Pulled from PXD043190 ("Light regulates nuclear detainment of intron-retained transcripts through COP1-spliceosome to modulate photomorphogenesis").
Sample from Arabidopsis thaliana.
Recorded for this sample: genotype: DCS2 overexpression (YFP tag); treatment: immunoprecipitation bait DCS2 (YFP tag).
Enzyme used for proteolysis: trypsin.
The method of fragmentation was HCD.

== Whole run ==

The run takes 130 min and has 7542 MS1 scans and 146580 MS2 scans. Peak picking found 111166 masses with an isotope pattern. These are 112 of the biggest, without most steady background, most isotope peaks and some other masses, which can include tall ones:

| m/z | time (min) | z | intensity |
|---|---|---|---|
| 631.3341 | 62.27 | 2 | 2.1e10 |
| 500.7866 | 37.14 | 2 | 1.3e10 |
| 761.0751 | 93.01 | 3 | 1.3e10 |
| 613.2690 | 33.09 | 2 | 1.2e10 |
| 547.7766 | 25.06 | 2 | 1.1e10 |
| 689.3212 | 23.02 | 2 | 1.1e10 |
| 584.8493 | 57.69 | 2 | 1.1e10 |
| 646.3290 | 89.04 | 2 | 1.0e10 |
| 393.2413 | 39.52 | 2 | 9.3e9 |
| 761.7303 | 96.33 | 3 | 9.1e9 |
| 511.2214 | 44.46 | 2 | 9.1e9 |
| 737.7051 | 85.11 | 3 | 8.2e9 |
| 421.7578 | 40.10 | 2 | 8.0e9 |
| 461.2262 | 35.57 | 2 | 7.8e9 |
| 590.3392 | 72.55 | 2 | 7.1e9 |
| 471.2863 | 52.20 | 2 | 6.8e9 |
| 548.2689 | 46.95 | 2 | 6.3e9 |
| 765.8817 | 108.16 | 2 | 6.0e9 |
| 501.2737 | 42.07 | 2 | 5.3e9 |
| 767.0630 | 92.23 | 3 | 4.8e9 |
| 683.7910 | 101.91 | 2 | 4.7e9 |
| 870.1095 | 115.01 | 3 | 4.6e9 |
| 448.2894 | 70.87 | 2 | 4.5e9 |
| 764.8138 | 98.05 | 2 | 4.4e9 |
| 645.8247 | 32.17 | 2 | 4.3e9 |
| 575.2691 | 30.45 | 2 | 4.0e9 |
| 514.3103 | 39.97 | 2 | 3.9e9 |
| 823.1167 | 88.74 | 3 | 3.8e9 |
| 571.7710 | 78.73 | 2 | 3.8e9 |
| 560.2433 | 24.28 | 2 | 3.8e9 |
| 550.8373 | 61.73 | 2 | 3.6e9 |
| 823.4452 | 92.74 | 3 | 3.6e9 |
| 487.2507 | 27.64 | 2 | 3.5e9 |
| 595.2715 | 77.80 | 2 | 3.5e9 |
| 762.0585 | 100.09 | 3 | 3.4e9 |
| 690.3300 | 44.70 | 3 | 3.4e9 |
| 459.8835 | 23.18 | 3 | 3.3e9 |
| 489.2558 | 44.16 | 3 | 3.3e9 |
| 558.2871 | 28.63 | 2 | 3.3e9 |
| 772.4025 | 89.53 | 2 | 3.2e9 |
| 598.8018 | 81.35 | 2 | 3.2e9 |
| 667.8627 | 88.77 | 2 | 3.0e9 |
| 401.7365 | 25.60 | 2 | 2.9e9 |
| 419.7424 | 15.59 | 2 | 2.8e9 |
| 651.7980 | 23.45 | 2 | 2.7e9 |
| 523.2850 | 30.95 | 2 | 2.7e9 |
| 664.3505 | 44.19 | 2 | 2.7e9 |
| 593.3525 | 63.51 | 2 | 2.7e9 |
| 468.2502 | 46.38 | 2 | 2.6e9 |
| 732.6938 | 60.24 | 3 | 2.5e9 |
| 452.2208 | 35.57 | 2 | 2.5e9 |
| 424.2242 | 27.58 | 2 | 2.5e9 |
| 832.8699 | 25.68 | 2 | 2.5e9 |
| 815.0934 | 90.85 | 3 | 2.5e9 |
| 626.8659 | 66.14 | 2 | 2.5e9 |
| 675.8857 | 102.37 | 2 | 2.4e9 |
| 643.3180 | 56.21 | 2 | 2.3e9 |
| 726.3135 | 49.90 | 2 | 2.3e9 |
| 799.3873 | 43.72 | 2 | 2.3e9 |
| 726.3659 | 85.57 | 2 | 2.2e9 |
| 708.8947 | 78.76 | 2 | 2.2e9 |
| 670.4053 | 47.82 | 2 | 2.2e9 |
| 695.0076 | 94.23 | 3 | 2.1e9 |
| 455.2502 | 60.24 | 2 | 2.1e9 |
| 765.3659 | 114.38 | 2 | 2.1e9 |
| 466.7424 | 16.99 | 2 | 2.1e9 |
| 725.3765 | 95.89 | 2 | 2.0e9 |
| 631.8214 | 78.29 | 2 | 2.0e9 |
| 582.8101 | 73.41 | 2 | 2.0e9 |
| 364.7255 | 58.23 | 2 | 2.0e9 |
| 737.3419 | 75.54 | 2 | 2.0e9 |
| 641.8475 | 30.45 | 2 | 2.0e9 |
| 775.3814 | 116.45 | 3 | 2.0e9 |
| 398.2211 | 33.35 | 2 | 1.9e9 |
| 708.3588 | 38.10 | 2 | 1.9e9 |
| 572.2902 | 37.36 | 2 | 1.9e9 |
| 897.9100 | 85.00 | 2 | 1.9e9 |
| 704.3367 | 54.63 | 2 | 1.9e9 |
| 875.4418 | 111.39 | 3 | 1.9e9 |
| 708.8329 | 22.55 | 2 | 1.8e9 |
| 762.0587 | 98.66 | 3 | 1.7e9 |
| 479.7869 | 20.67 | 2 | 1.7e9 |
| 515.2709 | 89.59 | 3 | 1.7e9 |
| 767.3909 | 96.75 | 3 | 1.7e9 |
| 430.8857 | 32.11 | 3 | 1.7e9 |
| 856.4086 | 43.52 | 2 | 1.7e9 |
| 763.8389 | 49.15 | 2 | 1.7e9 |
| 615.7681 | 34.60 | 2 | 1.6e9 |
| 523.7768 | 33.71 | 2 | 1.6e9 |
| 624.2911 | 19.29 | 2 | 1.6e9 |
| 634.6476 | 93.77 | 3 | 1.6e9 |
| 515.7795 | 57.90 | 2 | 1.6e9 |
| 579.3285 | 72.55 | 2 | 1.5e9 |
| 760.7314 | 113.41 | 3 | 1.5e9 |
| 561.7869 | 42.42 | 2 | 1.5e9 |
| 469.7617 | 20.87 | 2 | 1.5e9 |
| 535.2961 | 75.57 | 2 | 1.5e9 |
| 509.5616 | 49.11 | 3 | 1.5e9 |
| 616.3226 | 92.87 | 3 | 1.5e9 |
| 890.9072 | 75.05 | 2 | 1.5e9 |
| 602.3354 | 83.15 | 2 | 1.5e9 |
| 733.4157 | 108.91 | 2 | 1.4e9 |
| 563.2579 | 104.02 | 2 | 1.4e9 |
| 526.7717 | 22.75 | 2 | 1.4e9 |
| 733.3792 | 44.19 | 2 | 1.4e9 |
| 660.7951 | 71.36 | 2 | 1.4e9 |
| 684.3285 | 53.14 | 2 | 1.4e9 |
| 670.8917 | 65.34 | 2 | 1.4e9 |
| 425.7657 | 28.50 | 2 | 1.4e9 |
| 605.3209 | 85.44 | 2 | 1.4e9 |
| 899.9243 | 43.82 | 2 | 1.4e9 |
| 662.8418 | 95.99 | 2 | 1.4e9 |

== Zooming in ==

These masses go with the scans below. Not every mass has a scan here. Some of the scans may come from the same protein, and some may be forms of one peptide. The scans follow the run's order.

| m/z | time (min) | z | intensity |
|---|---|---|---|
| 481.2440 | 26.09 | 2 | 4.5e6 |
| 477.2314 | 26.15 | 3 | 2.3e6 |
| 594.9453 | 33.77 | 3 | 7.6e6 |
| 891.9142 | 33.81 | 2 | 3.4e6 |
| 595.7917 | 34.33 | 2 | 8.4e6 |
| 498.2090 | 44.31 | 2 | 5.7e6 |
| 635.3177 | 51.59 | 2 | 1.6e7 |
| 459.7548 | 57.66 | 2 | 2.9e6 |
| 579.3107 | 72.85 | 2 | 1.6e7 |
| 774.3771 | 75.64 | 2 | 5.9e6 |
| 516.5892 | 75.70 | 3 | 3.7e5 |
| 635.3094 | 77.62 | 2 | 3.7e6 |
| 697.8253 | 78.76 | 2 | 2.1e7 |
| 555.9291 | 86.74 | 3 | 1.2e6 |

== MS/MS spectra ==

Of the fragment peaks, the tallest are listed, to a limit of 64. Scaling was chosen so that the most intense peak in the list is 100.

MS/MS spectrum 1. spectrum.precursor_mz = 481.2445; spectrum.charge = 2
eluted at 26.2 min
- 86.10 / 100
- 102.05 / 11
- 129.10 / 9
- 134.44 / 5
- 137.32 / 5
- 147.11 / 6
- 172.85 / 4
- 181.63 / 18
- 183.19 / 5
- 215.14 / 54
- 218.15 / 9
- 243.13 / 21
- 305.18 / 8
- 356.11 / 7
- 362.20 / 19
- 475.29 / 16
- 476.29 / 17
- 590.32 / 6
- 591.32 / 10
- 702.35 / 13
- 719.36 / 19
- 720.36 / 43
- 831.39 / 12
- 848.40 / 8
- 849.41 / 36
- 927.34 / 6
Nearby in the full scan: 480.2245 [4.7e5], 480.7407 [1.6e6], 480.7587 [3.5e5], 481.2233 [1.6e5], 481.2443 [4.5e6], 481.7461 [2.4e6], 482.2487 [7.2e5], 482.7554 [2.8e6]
Peak annotations:
mz,ion
147.11,y_1+ +K
218.15,y_2+ +A
305.18,y_3+ +S
362.20,y_4+ +G
475.29,y_5+ +L
590.32,y_6+ +D
719.36,y_7+ +E
848.40,y_8+ +E
243.13,b_2+ +LE
129.10,y_1-H2O+
215.14,a_2+
86.10,immonium L/I
102.05,immonium E
Assignment: LEEDLGSAK
P(correct): 99%
From: MAR-binding filament-like protein 1 (MFP1, Q9LW85)

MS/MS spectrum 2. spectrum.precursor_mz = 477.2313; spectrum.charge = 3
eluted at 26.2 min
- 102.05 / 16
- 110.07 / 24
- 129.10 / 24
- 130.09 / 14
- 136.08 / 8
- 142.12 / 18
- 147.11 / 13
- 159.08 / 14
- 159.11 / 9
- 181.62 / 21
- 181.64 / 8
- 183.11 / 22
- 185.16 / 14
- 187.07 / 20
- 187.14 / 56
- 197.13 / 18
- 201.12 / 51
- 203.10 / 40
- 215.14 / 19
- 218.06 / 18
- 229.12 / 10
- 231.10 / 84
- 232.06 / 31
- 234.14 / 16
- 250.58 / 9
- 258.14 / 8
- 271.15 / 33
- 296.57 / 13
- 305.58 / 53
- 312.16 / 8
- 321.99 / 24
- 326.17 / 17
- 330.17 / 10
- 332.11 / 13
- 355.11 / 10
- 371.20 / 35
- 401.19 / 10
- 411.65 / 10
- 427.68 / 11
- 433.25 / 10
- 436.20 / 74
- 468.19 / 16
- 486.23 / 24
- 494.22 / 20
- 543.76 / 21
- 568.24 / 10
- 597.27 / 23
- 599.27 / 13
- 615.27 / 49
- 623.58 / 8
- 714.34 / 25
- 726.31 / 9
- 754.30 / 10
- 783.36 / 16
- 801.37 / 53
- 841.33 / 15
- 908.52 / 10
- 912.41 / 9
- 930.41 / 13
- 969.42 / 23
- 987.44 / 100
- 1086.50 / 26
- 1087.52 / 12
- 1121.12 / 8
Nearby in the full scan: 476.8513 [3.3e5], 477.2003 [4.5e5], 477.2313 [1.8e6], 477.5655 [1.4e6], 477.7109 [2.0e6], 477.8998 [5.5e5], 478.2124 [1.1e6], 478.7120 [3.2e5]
Peak annotations:
mz,ion
147.11,y_1+ +K
234.14,y_2+ +S
371.20,y_3+ +H
486.23,y_4+ +D
615.27,y_5+ +E
714.34,y_6+ +V
801.37,y_7+ +S
401.19,y_7++
930.41,y_8+ +E
987.44,y_9+ +G
494.22,y_9++
1086.50,y_10+ +V
543.76,y_10++
215.14,b_2+ +IT
129.10,y_1-H2O+
130.09,y_1-NH3+
597.27,y_5-H2O+
783.36,y_7-H2O+
912.41,y_8-H2O+
969.42,y_9-H2O+
599.27,y_11-H2O++
197.13,b_2-H2O+
326.17,b_3-H2O+
187.14,a_2+
159.08,internal GE-CO
187.07,internal GE
201.12,internal EV-CO
203.10,internal TE-CO
229.12,internal EV
231.10,internal TE
330.17,internal TEV
102.05,immonium E
110.07,immonium H
Assignment: ITEVGESVEDHSK
P(correct): 99%
From: UPF0496 protein At3g28270 (At3g28270, Q9LHD9)

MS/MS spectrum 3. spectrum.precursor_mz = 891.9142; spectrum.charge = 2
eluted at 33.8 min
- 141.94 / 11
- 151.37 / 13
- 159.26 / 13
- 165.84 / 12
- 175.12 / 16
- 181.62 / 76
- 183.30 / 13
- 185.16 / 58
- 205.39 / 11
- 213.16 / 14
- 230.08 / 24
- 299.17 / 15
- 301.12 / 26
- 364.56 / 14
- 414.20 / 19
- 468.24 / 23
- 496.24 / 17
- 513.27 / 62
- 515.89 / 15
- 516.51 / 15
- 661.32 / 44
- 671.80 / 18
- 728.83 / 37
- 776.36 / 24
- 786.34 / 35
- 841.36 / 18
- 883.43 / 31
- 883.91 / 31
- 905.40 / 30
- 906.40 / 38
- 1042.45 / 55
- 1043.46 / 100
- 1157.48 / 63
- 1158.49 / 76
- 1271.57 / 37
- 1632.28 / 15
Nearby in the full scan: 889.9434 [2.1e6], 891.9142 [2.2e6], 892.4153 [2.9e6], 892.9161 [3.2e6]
Peak annotations:
mz,ion
175.12,y_1+ +R
661.32,y_6+
776.36,y_7+ +D
905.40,y_8+ +E
1042.45,y_9+ +H
1157.48,y_10+ +D
213.16,b_2+ +LV
513.27,b_5+ +DNA
496.24,b_5-NH3+
185.16,a_2+
299.17,internal NAI
301.12,internal DNA
414.20,internal DNAI
1158.49,y_10+ M+1
Assignment: LVDNAIDHEDNEAATR
P(correct): 99%
From: UPF0496 protein At3g28270 (At3g28270, Q9LHD9)

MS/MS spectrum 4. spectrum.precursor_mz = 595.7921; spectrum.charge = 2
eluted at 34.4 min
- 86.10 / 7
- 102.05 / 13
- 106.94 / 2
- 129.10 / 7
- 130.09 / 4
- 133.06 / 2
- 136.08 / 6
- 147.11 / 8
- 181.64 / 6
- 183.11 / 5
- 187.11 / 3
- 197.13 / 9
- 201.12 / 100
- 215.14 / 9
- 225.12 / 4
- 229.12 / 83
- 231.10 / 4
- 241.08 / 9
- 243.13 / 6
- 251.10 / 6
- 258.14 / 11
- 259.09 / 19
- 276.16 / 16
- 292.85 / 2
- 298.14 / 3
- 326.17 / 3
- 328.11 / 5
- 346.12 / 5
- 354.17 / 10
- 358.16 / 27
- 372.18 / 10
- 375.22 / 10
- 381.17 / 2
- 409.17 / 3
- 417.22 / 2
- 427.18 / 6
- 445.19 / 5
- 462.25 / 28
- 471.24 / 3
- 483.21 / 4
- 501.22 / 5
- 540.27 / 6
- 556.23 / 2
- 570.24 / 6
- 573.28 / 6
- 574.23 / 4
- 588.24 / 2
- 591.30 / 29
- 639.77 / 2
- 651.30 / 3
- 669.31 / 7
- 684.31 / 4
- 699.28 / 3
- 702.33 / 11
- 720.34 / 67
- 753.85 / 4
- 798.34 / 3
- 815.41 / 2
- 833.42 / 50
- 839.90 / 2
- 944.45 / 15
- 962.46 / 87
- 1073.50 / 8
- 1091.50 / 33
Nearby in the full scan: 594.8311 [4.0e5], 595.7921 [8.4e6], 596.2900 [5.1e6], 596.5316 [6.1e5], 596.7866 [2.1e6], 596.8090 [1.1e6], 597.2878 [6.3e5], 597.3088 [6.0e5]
Peak annotations:
mz,ion
147.11,y_1+ +K
276.16,y_2+ +E
375.22,y_3+ +V
462.25,y_4+ +S
591.30,y_5+ +E
720.34,y_6+ +E
833.42,y_7+ +I
417.22,y_7++
962.46,y_8+ +E
1091.50,y_9+ +E
229.12,b_2+ +VE
358.16,b_3+ +E
471.24,b_4+ +I
129.10,y_1-H2O+
130.09,y_1-NH3+
258.14,y_2-H2O+
573.28,y_5-H2O+
702.33,y_6-H2O+
815.41,y_7-H2O+
944.45,y_8-H2O+
1073.50,y_9-H2O+
798.34,b_7-H2O+
201.12,a_2+
187.11,internal SV
215.14,internal EI-CO
225.12,internal EI-H2O
231.10,internal EE-CO
241.08,internal EE-H2O
243.13,internal EI
259.09,internal EE
328.11,internal EES-H2O
346.12,internal EES
354.17,internal EEI-H2O
372.18,internal EEI
445.19,internal EESV
501.22,internal EEIE
86.10,immonium L/I
102.05,immonium E
Assignment: VEEIEESVEK
P(correct): 99%
From: UPF0496 protein At3g28270 (At3g28270, Q9LHD9)

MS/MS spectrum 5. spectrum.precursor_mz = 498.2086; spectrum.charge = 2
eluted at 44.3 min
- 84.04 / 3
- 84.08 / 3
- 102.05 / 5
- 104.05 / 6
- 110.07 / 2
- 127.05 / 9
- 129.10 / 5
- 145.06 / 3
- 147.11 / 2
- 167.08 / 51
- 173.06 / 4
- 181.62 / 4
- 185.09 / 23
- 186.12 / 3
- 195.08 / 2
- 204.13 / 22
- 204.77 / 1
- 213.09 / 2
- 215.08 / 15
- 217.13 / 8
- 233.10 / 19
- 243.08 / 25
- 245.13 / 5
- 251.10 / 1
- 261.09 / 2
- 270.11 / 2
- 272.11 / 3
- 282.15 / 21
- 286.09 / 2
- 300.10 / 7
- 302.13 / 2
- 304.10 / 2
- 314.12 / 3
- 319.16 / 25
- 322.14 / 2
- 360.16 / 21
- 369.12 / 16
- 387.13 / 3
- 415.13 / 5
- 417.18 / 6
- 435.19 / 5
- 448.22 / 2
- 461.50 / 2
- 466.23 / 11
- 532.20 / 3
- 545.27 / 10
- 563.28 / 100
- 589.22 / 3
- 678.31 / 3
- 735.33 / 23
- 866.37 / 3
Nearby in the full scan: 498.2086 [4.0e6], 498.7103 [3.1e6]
Peak annotations:
mz,ion
147.11,y_1+ +K
204.13,y_2+ +G
319.16,y_3+ +D
466.23,y_4+ +F
563.28,y_5+ +P
282.15,y_5++
678.31,y_6+ +D
735.33,y_7+ +G
866.37,y_8+ +M
261.09,b_2+ +EM
129.10,y_1-H2O+
186.12,y_2-H2O+
302.13,y_3-NH3+
448.22,y_4-H2O+
545.27,y_5-H2O+
243.08,b_2-H2O+
300.10,b_3-H2O+
415.13,b_4-H2O+
102.05,a_1+
233.10,a_2+
145.06,internal GD-CO
173.06,internal GD
185.09,internal DP-CO
213.09,internal DP
217.13,internal PF-CO
245.13,internal PF
270.11,internal GDP
360.16,internal DPF
417.18,internal GDPF
84.04,immonium E-H2O
84.08,immonium K-NH3
104.05,immonium M
Assignment: EMGDPFDGK
P(correct): 99%
From: UPF0496 protein At3g28270 (At3g28270, Q9LHD9)

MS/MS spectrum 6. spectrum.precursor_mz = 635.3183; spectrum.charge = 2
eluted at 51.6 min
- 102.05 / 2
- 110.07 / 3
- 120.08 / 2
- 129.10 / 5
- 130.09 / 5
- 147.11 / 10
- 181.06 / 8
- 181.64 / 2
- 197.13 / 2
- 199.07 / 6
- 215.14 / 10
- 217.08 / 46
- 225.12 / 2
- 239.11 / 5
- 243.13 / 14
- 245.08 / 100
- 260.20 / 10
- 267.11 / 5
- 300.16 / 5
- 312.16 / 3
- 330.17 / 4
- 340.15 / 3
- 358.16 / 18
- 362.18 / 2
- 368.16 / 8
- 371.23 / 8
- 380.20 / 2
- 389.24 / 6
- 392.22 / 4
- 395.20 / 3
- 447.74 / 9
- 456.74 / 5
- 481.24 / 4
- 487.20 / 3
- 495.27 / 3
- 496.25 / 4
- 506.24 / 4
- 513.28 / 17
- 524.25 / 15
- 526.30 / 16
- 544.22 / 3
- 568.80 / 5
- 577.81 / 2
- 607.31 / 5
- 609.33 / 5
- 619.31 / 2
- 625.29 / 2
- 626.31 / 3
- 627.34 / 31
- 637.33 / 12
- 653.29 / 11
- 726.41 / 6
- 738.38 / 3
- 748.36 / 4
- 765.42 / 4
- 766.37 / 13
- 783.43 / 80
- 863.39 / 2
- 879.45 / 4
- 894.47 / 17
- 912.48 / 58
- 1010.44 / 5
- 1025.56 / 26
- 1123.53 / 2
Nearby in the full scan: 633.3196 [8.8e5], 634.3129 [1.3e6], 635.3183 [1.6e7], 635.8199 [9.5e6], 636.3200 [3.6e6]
Peak annotations:
mz,ion
147.11,y_1+ +K
260.20,y_2+ +L
389.24,y_3+ +E
526.30,y_4+ +H
627.34,y_5+ +T
726.41,y_6+ +V
783.43,y_7+ +G
392.22,y_7++
912.48,y_8+ +E
456.74,y_8++
1025.56,y_9+ +L
513.28,y_9++
577.81,y_10++ +E
245.08,b_2+ +DE
358.16,b_3+ +L
487.20,b_4+ +E
544.22,b_5+ +G
1010.44,b_9+
1123.53,b_10+ +L
129.10,y_1-H2O+
130.09,y_1-NH3+
371.23,y_3-H2O+
609.33,y_5-H2O+
765.42,y_7-H2O+
894.47,y_8-H2O+
447.74,y_8-H2O++
568.80,y_10-H2O++
340.15,b_3-H2O+
863.39,b_8-H2O+
217.08,a_2+
330.17,a_3+
626.31,p-H2O++
215.14,internal EL-CO
225.12,internal EL-H2O
239.11,internal TH
243.13,internal EL
267.11,internal HE
300.16,internal LEG
362.18,internal HEL-H2O
368.16,internal THE
380.20,internal HEL
395.20,internal GVTH
481.24,internal THEL
102.05,immonium E
110.07,immonium H
Assignment: DELEGVTHELK
P(correct): 99%
From: MAR-binding filament-like protein 1 (MFP1, Q9LW85)

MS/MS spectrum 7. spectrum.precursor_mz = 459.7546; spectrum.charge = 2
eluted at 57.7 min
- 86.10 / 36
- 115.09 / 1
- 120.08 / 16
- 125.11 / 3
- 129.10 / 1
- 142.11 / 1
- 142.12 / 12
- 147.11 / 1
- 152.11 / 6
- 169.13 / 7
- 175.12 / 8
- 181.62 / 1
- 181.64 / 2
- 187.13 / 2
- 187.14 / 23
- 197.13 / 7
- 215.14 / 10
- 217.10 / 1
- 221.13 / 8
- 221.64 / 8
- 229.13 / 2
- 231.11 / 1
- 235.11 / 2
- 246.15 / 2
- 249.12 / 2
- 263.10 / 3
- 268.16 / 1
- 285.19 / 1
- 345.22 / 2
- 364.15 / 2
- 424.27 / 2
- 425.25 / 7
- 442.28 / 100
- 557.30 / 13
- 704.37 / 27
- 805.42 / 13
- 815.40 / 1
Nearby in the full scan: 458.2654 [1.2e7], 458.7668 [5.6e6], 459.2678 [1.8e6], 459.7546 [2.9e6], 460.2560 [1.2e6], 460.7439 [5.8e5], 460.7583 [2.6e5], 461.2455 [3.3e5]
Peak annotations:
mz,ion
175.12,y_1+ +R
246.15,y_2+ +A
345.22,y_3+ +V
442.28,y_4+ +P
221.64,y_4++
557.30,y_5+ +D
704.37,y_6+ +F
805.42,y_7+ +T
215.14,b_2+ +LT
229.13,y_2-NH3+
424.27,y_4-H2O+
425.25,y_4-NH3+
197.13,b_2-H2O+
187.14,a_2+
221.13,internal TF-CO
231.11,internal TF-H2O
235.11,internal FD-CO
249.12,internal TF
263.10,internal FD
268.16,internal PVA
364.15,internal TFD
86.10,immonium L/I
120.08,immonium F
Assignment: LTFDPVAR
P(correct): 99%
From: Delta(8)-fatty-acid desaturase 1 (SLD1, Q9ZRP7)

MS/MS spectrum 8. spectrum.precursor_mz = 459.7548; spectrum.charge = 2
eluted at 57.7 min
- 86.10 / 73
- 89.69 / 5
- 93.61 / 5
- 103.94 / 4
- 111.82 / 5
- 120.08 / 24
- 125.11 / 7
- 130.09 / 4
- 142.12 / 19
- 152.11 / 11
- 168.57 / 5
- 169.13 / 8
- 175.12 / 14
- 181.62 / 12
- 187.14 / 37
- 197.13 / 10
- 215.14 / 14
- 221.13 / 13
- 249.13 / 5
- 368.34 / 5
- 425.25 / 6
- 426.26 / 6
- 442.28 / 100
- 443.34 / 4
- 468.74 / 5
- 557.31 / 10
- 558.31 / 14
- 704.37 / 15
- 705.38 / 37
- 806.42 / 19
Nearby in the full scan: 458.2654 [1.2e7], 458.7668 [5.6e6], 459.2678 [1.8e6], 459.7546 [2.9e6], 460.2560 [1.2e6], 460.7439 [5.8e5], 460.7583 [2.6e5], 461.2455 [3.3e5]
Same precursor as scan 7 and at about the same time. The peaks in common include scan 7's b_2+, y_1+, y_4+, y_5+ and y_6+.
Peak annotations:
mz,ion
175.12,y_1+ +R
442.28,y_4+ +PVA
557.31,y_5+ +D
704.37,y_6+ +F
215.14,b_2+ +LT
425.25,y_4-NH3+
197.13,b_2-H2O+
187.14,a_2+
221.13,internal TF-CO
249.13,internal TF
86.10,immonium L/I
120.08,immonium F
Assignment: LTFDPVAR
P(correct): 95%
From: Delta(8)-fatty-acid desaturase 1 (SLD1, Q9ZRP7)

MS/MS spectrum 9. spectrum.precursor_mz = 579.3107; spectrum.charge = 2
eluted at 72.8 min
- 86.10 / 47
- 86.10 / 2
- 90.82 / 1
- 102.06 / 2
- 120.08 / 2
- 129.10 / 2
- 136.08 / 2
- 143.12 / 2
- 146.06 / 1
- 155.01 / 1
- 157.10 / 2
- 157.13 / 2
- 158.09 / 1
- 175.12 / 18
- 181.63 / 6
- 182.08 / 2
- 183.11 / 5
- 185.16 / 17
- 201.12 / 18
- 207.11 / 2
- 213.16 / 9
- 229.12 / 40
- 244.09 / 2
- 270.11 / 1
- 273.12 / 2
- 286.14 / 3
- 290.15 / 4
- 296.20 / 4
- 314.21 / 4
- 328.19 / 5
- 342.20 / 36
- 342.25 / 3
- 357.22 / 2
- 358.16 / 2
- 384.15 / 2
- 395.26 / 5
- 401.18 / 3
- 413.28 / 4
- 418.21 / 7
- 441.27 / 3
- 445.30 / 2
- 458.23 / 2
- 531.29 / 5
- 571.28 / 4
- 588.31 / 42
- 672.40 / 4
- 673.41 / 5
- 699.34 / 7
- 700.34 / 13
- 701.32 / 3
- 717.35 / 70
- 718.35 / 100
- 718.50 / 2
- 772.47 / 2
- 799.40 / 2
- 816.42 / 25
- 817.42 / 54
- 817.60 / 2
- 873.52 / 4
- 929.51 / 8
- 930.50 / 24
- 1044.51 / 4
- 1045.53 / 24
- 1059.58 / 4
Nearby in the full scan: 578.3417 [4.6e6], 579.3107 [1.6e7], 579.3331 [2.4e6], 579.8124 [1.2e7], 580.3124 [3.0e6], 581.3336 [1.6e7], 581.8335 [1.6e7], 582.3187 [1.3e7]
Peak annotations:
mz,ion
175.12,y_1+ +R
290.15,y_2+ +D
418.21,y_3+ +Q
531.29,y_4+ +L
588.31,y_5+ +G
717.35,y_6+ +E
816.42,y_7+ +V
929.51,y_8+ +L
229.12,b_2+ +LD
342.20,b_3+ +L
441.27,b_4+ +V
158.09,y_1-NH3+
273.12,y_2-NH3+
401.18,y_3-NH3+
571.28,y_5-NH3+
699.34,y_6-H2O+
799.40,y_7-NH3+
201.12,a_2+
314.21,a_3+
413.28,a_4+
185.16,internal LV-CO
213.16,internal LV
244.09,internal QD
286.14,internal VEG
328.19,internal DLV
86.10,immonium L/I
102.06,immonium E
Assignment: LDLVEGLQDR
P(correct): 99%
From: MAR-binding filament-like protein 1 (MFP1, Q9LW85)

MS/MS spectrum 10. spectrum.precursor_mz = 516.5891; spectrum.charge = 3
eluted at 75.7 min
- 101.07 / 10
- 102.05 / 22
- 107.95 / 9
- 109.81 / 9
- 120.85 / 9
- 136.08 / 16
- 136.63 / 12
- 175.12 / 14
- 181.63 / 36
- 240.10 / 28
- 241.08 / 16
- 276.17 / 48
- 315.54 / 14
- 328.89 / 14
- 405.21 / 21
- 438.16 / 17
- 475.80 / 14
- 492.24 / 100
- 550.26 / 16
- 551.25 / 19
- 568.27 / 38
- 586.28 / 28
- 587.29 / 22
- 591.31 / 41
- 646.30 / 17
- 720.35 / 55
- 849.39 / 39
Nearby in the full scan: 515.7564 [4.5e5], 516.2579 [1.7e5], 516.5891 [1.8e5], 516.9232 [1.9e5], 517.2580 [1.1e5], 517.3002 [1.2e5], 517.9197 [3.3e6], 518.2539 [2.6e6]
Peak annotations:
mz,ion
175.12,y_1+ +R
276.17,y_2+ +T
405.21,y_3+ +E
492.24,y_4+ +S
591.31,y_5+ +V
720.35,y_6+ +E
849.39,y_7+ +E
586.28,b_5+
240.10,b_2-NH3+
568.27,b_5-H2O+
101.07,a_1+
102.05,immonium E
Assignment: QQESLLEEVSETR
P(correct): 99%
From: UPF0496 protein At3g28270 (At3g28270, Q9LHD9)

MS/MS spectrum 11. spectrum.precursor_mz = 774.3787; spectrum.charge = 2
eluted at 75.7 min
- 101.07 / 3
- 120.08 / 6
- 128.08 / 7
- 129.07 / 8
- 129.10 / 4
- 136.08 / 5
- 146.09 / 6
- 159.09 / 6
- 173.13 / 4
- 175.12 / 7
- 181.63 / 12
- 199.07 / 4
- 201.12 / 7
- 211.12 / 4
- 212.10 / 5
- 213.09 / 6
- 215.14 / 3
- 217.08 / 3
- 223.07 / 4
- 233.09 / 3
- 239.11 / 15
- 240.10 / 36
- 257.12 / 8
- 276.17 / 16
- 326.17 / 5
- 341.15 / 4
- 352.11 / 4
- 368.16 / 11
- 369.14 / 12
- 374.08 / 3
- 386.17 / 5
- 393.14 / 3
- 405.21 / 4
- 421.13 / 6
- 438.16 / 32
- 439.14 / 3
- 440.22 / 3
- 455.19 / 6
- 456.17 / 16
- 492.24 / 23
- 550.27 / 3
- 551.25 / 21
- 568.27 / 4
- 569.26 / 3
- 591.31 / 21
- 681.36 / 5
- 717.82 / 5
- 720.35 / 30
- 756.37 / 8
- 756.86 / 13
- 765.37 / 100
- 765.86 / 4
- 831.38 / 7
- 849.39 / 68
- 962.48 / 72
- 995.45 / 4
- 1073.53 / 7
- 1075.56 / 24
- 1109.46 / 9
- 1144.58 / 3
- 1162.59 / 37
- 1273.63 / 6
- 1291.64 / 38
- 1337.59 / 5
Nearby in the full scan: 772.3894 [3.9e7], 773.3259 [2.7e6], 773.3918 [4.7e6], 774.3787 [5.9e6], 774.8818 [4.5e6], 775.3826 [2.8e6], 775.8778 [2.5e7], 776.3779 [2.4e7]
Same neutral mass as scan 10, in a different charge state and at about the same time. Shared peaks include scan 10's y_1+, y_2+, y_3+, y_4+, y_5+, y_6+ and y_7+.
Peak annotations:
mz,ion
175.12,y_1+ +R
276.17,y_2+ +T
405.21,y_3+ +E
492.24,y_4+ +S
591.31,y_5+ +V
720.35,y_6+ +E
849.39,y_7+ +E
962.48,y_8+ +L
1075.56,y_9+ +L
1162.59,y_10+ +S
1291.64,y_11+ +E
257.12,b_2+ +QQ
386.17,b_3+ +E
831.38,y_7-H2O+
1144.58,y_10-H2O+
1273.63,y_11-H2O+
239.11,b_2-H2O+
240.10,b_2-NH3+
368.16,b_3-H2O+
369.14,b_3-NH3+
455.19,b_4-H2O+
456.17,b_4-NH3+
568.27,b_5-H2O+
569.26,b_5-NH3+
681.36,b_6-H2O+
101.07,a_1+
765.37,p-H2O++
173.13,internal SL-CO
199.07,internal ES-H2O
201.12,internal SL
217.08,internal ES
Assignment: QQESLLEEVSETR
P(correct): 99%
From: UPF0496 protein At3g28270 (At3g28270, Q9LHD9)

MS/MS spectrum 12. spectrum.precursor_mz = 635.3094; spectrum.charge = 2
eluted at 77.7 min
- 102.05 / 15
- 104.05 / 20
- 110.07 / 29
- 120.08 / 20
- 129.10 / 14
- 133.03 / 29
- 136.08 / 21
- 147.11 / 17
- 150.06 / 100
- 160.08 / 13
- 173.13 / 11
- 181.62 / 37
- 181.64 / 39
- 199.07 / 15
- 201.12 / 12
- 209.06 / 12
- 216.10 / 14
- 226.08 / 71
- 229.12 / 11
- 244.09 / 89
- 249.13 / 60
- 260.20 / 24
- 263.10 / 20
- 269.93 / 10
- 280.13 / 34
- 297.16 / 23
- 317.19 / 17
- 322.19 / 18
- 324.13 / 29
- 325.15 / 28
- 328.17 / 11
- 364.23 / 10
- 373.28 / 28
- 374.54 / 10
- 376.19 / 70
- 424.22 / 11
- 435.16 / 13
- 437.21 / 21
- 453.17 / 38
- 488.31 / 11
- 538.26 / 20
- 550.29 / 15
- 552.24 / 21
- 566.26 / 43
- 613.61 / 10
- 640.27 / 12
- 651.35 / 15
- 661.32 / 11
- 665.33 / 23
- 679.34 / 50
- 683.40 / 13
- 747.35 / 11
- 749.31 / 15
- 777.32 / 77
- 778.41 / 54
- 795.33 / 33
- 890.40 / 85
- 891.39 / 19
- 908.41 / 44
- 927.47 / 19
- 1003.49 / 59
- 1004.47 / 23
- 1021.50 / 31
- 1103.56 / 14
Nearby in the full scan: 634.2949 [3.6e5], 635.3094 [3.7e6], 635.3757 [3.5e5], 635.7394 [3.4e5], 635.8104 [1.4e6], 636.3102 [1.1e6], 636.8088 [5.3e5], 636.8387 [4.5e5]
Peak annotations:
mz,ion
150.06,y_1+ +M
249.13,y_2+ +V
683.40,y_6+
927.47,y_8+ +ED
244.09,b_2+ +EN
795.33,b_7+
908.41,b_8+ +I
1021.50,b_9+ +L
226.08,b_2-H2O+
325.15,b_3-H2O+
640.27,b_6-H2O+
777.32,b_7-H2O+
890.40,b_8-H2O+
891.39,b_8-NH3+
1003.49,b_9-H2O+
1004.47,b_9-NH3+
1103.56,b_10-NH3+
102.05,a_1+
216.10,a_2+
201.12,internal VE-CO
229.12,internal VE
322.19,internal AHI
324.13,internal DAH
364.23,internal HIL
437.21,internal DAHI
453.17,internal EDAH
104.05,immonium M
110.07,immonium H
Assignment: ENVEDAHILVM
P(correct): 99%
From: MAR-binding filament-like protein 1 (MFP1, Q9LW85)

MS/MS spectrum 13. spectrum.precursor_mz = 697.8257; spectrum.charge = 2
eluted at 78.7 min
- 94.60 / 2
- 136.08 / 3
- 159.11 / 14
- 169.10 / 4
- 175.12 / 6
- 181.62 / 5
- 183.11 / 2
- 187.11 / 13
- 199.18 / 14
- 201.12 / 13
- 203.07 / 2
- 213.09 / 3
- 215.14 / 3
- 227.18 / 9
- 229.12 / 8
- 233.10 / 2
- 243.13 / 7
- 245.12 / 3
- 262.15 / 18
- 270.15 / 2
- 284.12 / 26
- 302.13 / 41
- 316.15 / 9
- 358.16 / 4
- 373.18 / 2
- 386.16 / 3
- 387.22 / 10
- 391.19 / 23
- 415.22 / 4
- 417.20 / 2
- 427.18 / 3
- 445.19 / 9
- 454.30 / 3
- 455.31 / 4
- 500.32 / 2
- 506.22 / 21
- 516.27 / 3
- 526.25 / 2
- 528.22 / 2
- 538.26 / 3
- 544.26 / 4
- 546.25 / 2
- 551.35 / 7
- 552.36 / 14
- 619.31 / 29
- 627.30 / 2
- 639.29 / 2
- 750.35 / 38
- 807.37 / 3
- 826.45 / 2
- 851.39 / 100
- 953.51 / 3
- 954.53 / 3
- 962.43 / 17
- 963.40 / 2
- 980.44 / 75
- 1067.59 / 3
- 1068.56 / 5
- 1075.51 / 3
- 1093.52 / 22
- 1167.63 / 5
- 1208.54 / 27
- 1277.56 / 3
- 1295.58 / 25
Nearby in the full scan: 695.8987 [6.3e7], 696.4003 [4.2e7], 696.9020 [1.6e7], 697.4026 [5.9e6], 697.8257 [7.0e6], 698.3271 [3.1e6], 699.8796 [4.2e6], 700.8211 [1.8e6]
Peak annotations:
mz,ion
175.12,y_1+ +R
262.15,y_2+ +S
391.19,y_3+ +E
506.22,y_4+ +D
619.31,y_5+ +L
750.35,y_6+ +M
851.39,y_7+ +T
980.44,y_8+ +E
1093.52,y_9+ +L
1208.54,y_10+ +D
1295.58,y_11+ +S
187.11,b_2+ +VS
302.13,b_3+ +D
415.22,b_4+ +L
544.26,b_5+ +E
245.12,y_2-NH3+
417.20,y_7-H2O++
962.43,y_8-H2O+
1075.51,y_9-H2O+
538.26,y_9-H2O++
1277.56,y_11-H2O+
639.29,y_11-H2O++
169.10,b_2-H2O+
284.12,b_3-H2O+
526.25,b_5-H2O+
627.30,b_6-H2O+
159.11,a_2+
387.22,a_4+
516.27,a_5+
201.12,internal DL-CO
203.07,internal SD
215.14,internal LE-CO
229.12,internal DL
233.10,internal TM
243.13,internal LE
316.15,internal SDL
358.16,internal DLE
445.19,internal SDLE
Assignment: VSDLETMLDESR
P(correct): 99%
From: MAR-binding filament-like protein 1 (MFP1, Q9LW85)

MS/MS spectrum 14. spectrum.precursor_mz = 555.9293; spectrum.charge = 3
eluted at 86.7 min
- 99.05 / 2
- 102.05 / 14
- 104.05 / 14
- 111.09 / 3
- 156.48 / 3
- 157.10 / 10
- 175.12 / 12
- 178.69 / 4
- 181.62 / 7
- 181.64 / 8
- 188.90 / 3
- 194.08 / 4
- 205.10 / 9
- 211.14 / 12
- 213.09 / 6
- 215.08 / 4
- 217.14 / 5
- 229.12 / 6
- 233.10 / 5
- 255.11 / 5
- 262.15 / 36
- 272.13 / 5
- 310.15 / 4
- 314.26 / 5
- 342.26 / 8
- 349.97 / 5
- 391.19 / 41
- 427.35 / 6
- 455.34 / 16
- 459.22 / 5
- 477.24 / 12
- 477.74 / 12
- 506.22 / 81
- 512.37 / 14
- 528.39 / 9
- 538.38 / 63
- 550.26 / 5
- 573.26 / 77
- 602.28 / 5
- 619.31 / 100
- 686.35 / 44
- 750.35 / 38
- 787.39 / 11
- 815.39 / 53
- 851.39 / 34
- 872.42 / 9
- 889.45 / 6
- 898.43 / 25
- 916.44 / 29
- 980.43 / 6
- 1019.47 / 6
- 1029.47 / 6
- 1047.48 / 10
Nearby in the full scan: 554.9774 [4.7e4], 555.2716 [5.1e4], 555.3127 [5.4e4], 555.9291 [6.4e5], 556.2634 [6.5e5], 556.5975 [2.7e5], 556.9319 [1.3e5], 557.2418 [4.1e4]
Relative to scan 13, the neutral mass is about 271.13 Da heavier. The peaks in common include scan 13's y_1+, y_2+, y_3+, y_4+, y_5+, y_6+ and y_7+. Moved by the same mass: that scan's b_3+ to 573.26 (b_5+ here), b_4+ to 686.35 (b_6+ here), b_5+ to 815.39 (b_7+ here).
Peak annotations:
mz,ion
175.12,y_1+ +R
262.15,y_2+ +S
391.19,y_3+ +E
506.22,y_4+ +D
619.31,y_5+ +L
310.15,y_5++
750.35,y_6+ +M
851.39,y_7+ +T
272.13,b_2+ +DR
573.26,b_5+ +VSD
686.35,b_6+ +L
815.39,b_7+ +E
916.44,b_8+ +T
1047.48,b_9+ +M
602.28,y_5-NH3+
255.11,b_2-NH3+
898.43,b_8-H2O+
1029.47,b_9-H2O+
787.39,a_7+
550.26,p-NH3+++
205.10,internal TM-CO
215.08,internal TM-H2O
229.12,internal DL
233.10,internal TM
102.05,immonium E
104.05,immonium M
Assignment: DRVSDLETMLDESR
P(correct): 99%
From: MAR-binding filament-like protein 1 (MFP1, Q9LW85)

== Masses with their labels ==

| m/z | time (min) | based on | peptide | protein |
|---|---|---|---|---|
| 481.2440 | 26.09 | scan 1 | LEEDLGSAK | MFP1 |
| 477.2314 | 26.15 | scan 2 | ITEVGESVEDHSK | At3g28270 |
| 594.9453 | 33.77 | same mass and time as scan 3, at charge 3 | LVDNAIDHEDNEAATR | At3g28270 |
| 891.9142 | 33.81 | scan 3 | LVDNAIDHEDNEAATR | At3g28270 |
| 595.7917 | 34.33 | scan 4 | VEEIEESVEK | At3g28270 |
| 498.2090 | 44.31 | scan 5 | EMGDPFDGK | At3g28270 |
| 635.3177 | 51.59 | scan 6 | DELEGVTHELK | MFP1 |
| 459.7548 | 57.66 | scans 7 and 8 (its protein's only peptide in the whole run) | LTFDPVAR | SLD1 (rests on one peptide) |
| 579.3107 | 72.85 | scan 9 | LDLVEGLQDR | MFP1 |
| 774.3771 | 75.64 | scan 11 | QQESLLEEVSETR | At3g28270 |
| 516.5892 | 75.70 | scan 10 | QQESLLEEVSETR | At3g28270 |
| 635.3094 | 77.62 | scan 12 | ENVEDAHILVM | MFP1 |
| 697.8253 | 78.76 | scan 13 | VSDLETMLDESR | MFP1 |
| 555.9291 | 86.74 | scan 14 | DRVSDLETMLDESR | MFP1 |

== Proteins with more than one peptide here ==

- Scans 1, 6, 9, 12, 13 and 14: 6 peptides of MAR-binding filament-like protein 1 (MFP1, Q9LW85). These scans cover residues 261-270, 455-468, 522-532, 648-658 and 674-682 of its 726 residues.
- Scans 2, 3, 4, 5, 10 and 11: 5 peptides of UPF0496 protein At3g28270 (At3g28270, Q9LHD9). These scans cover residues 163-171, 183-195, 277-286, 315-330 and 347-359 of its 374 residues.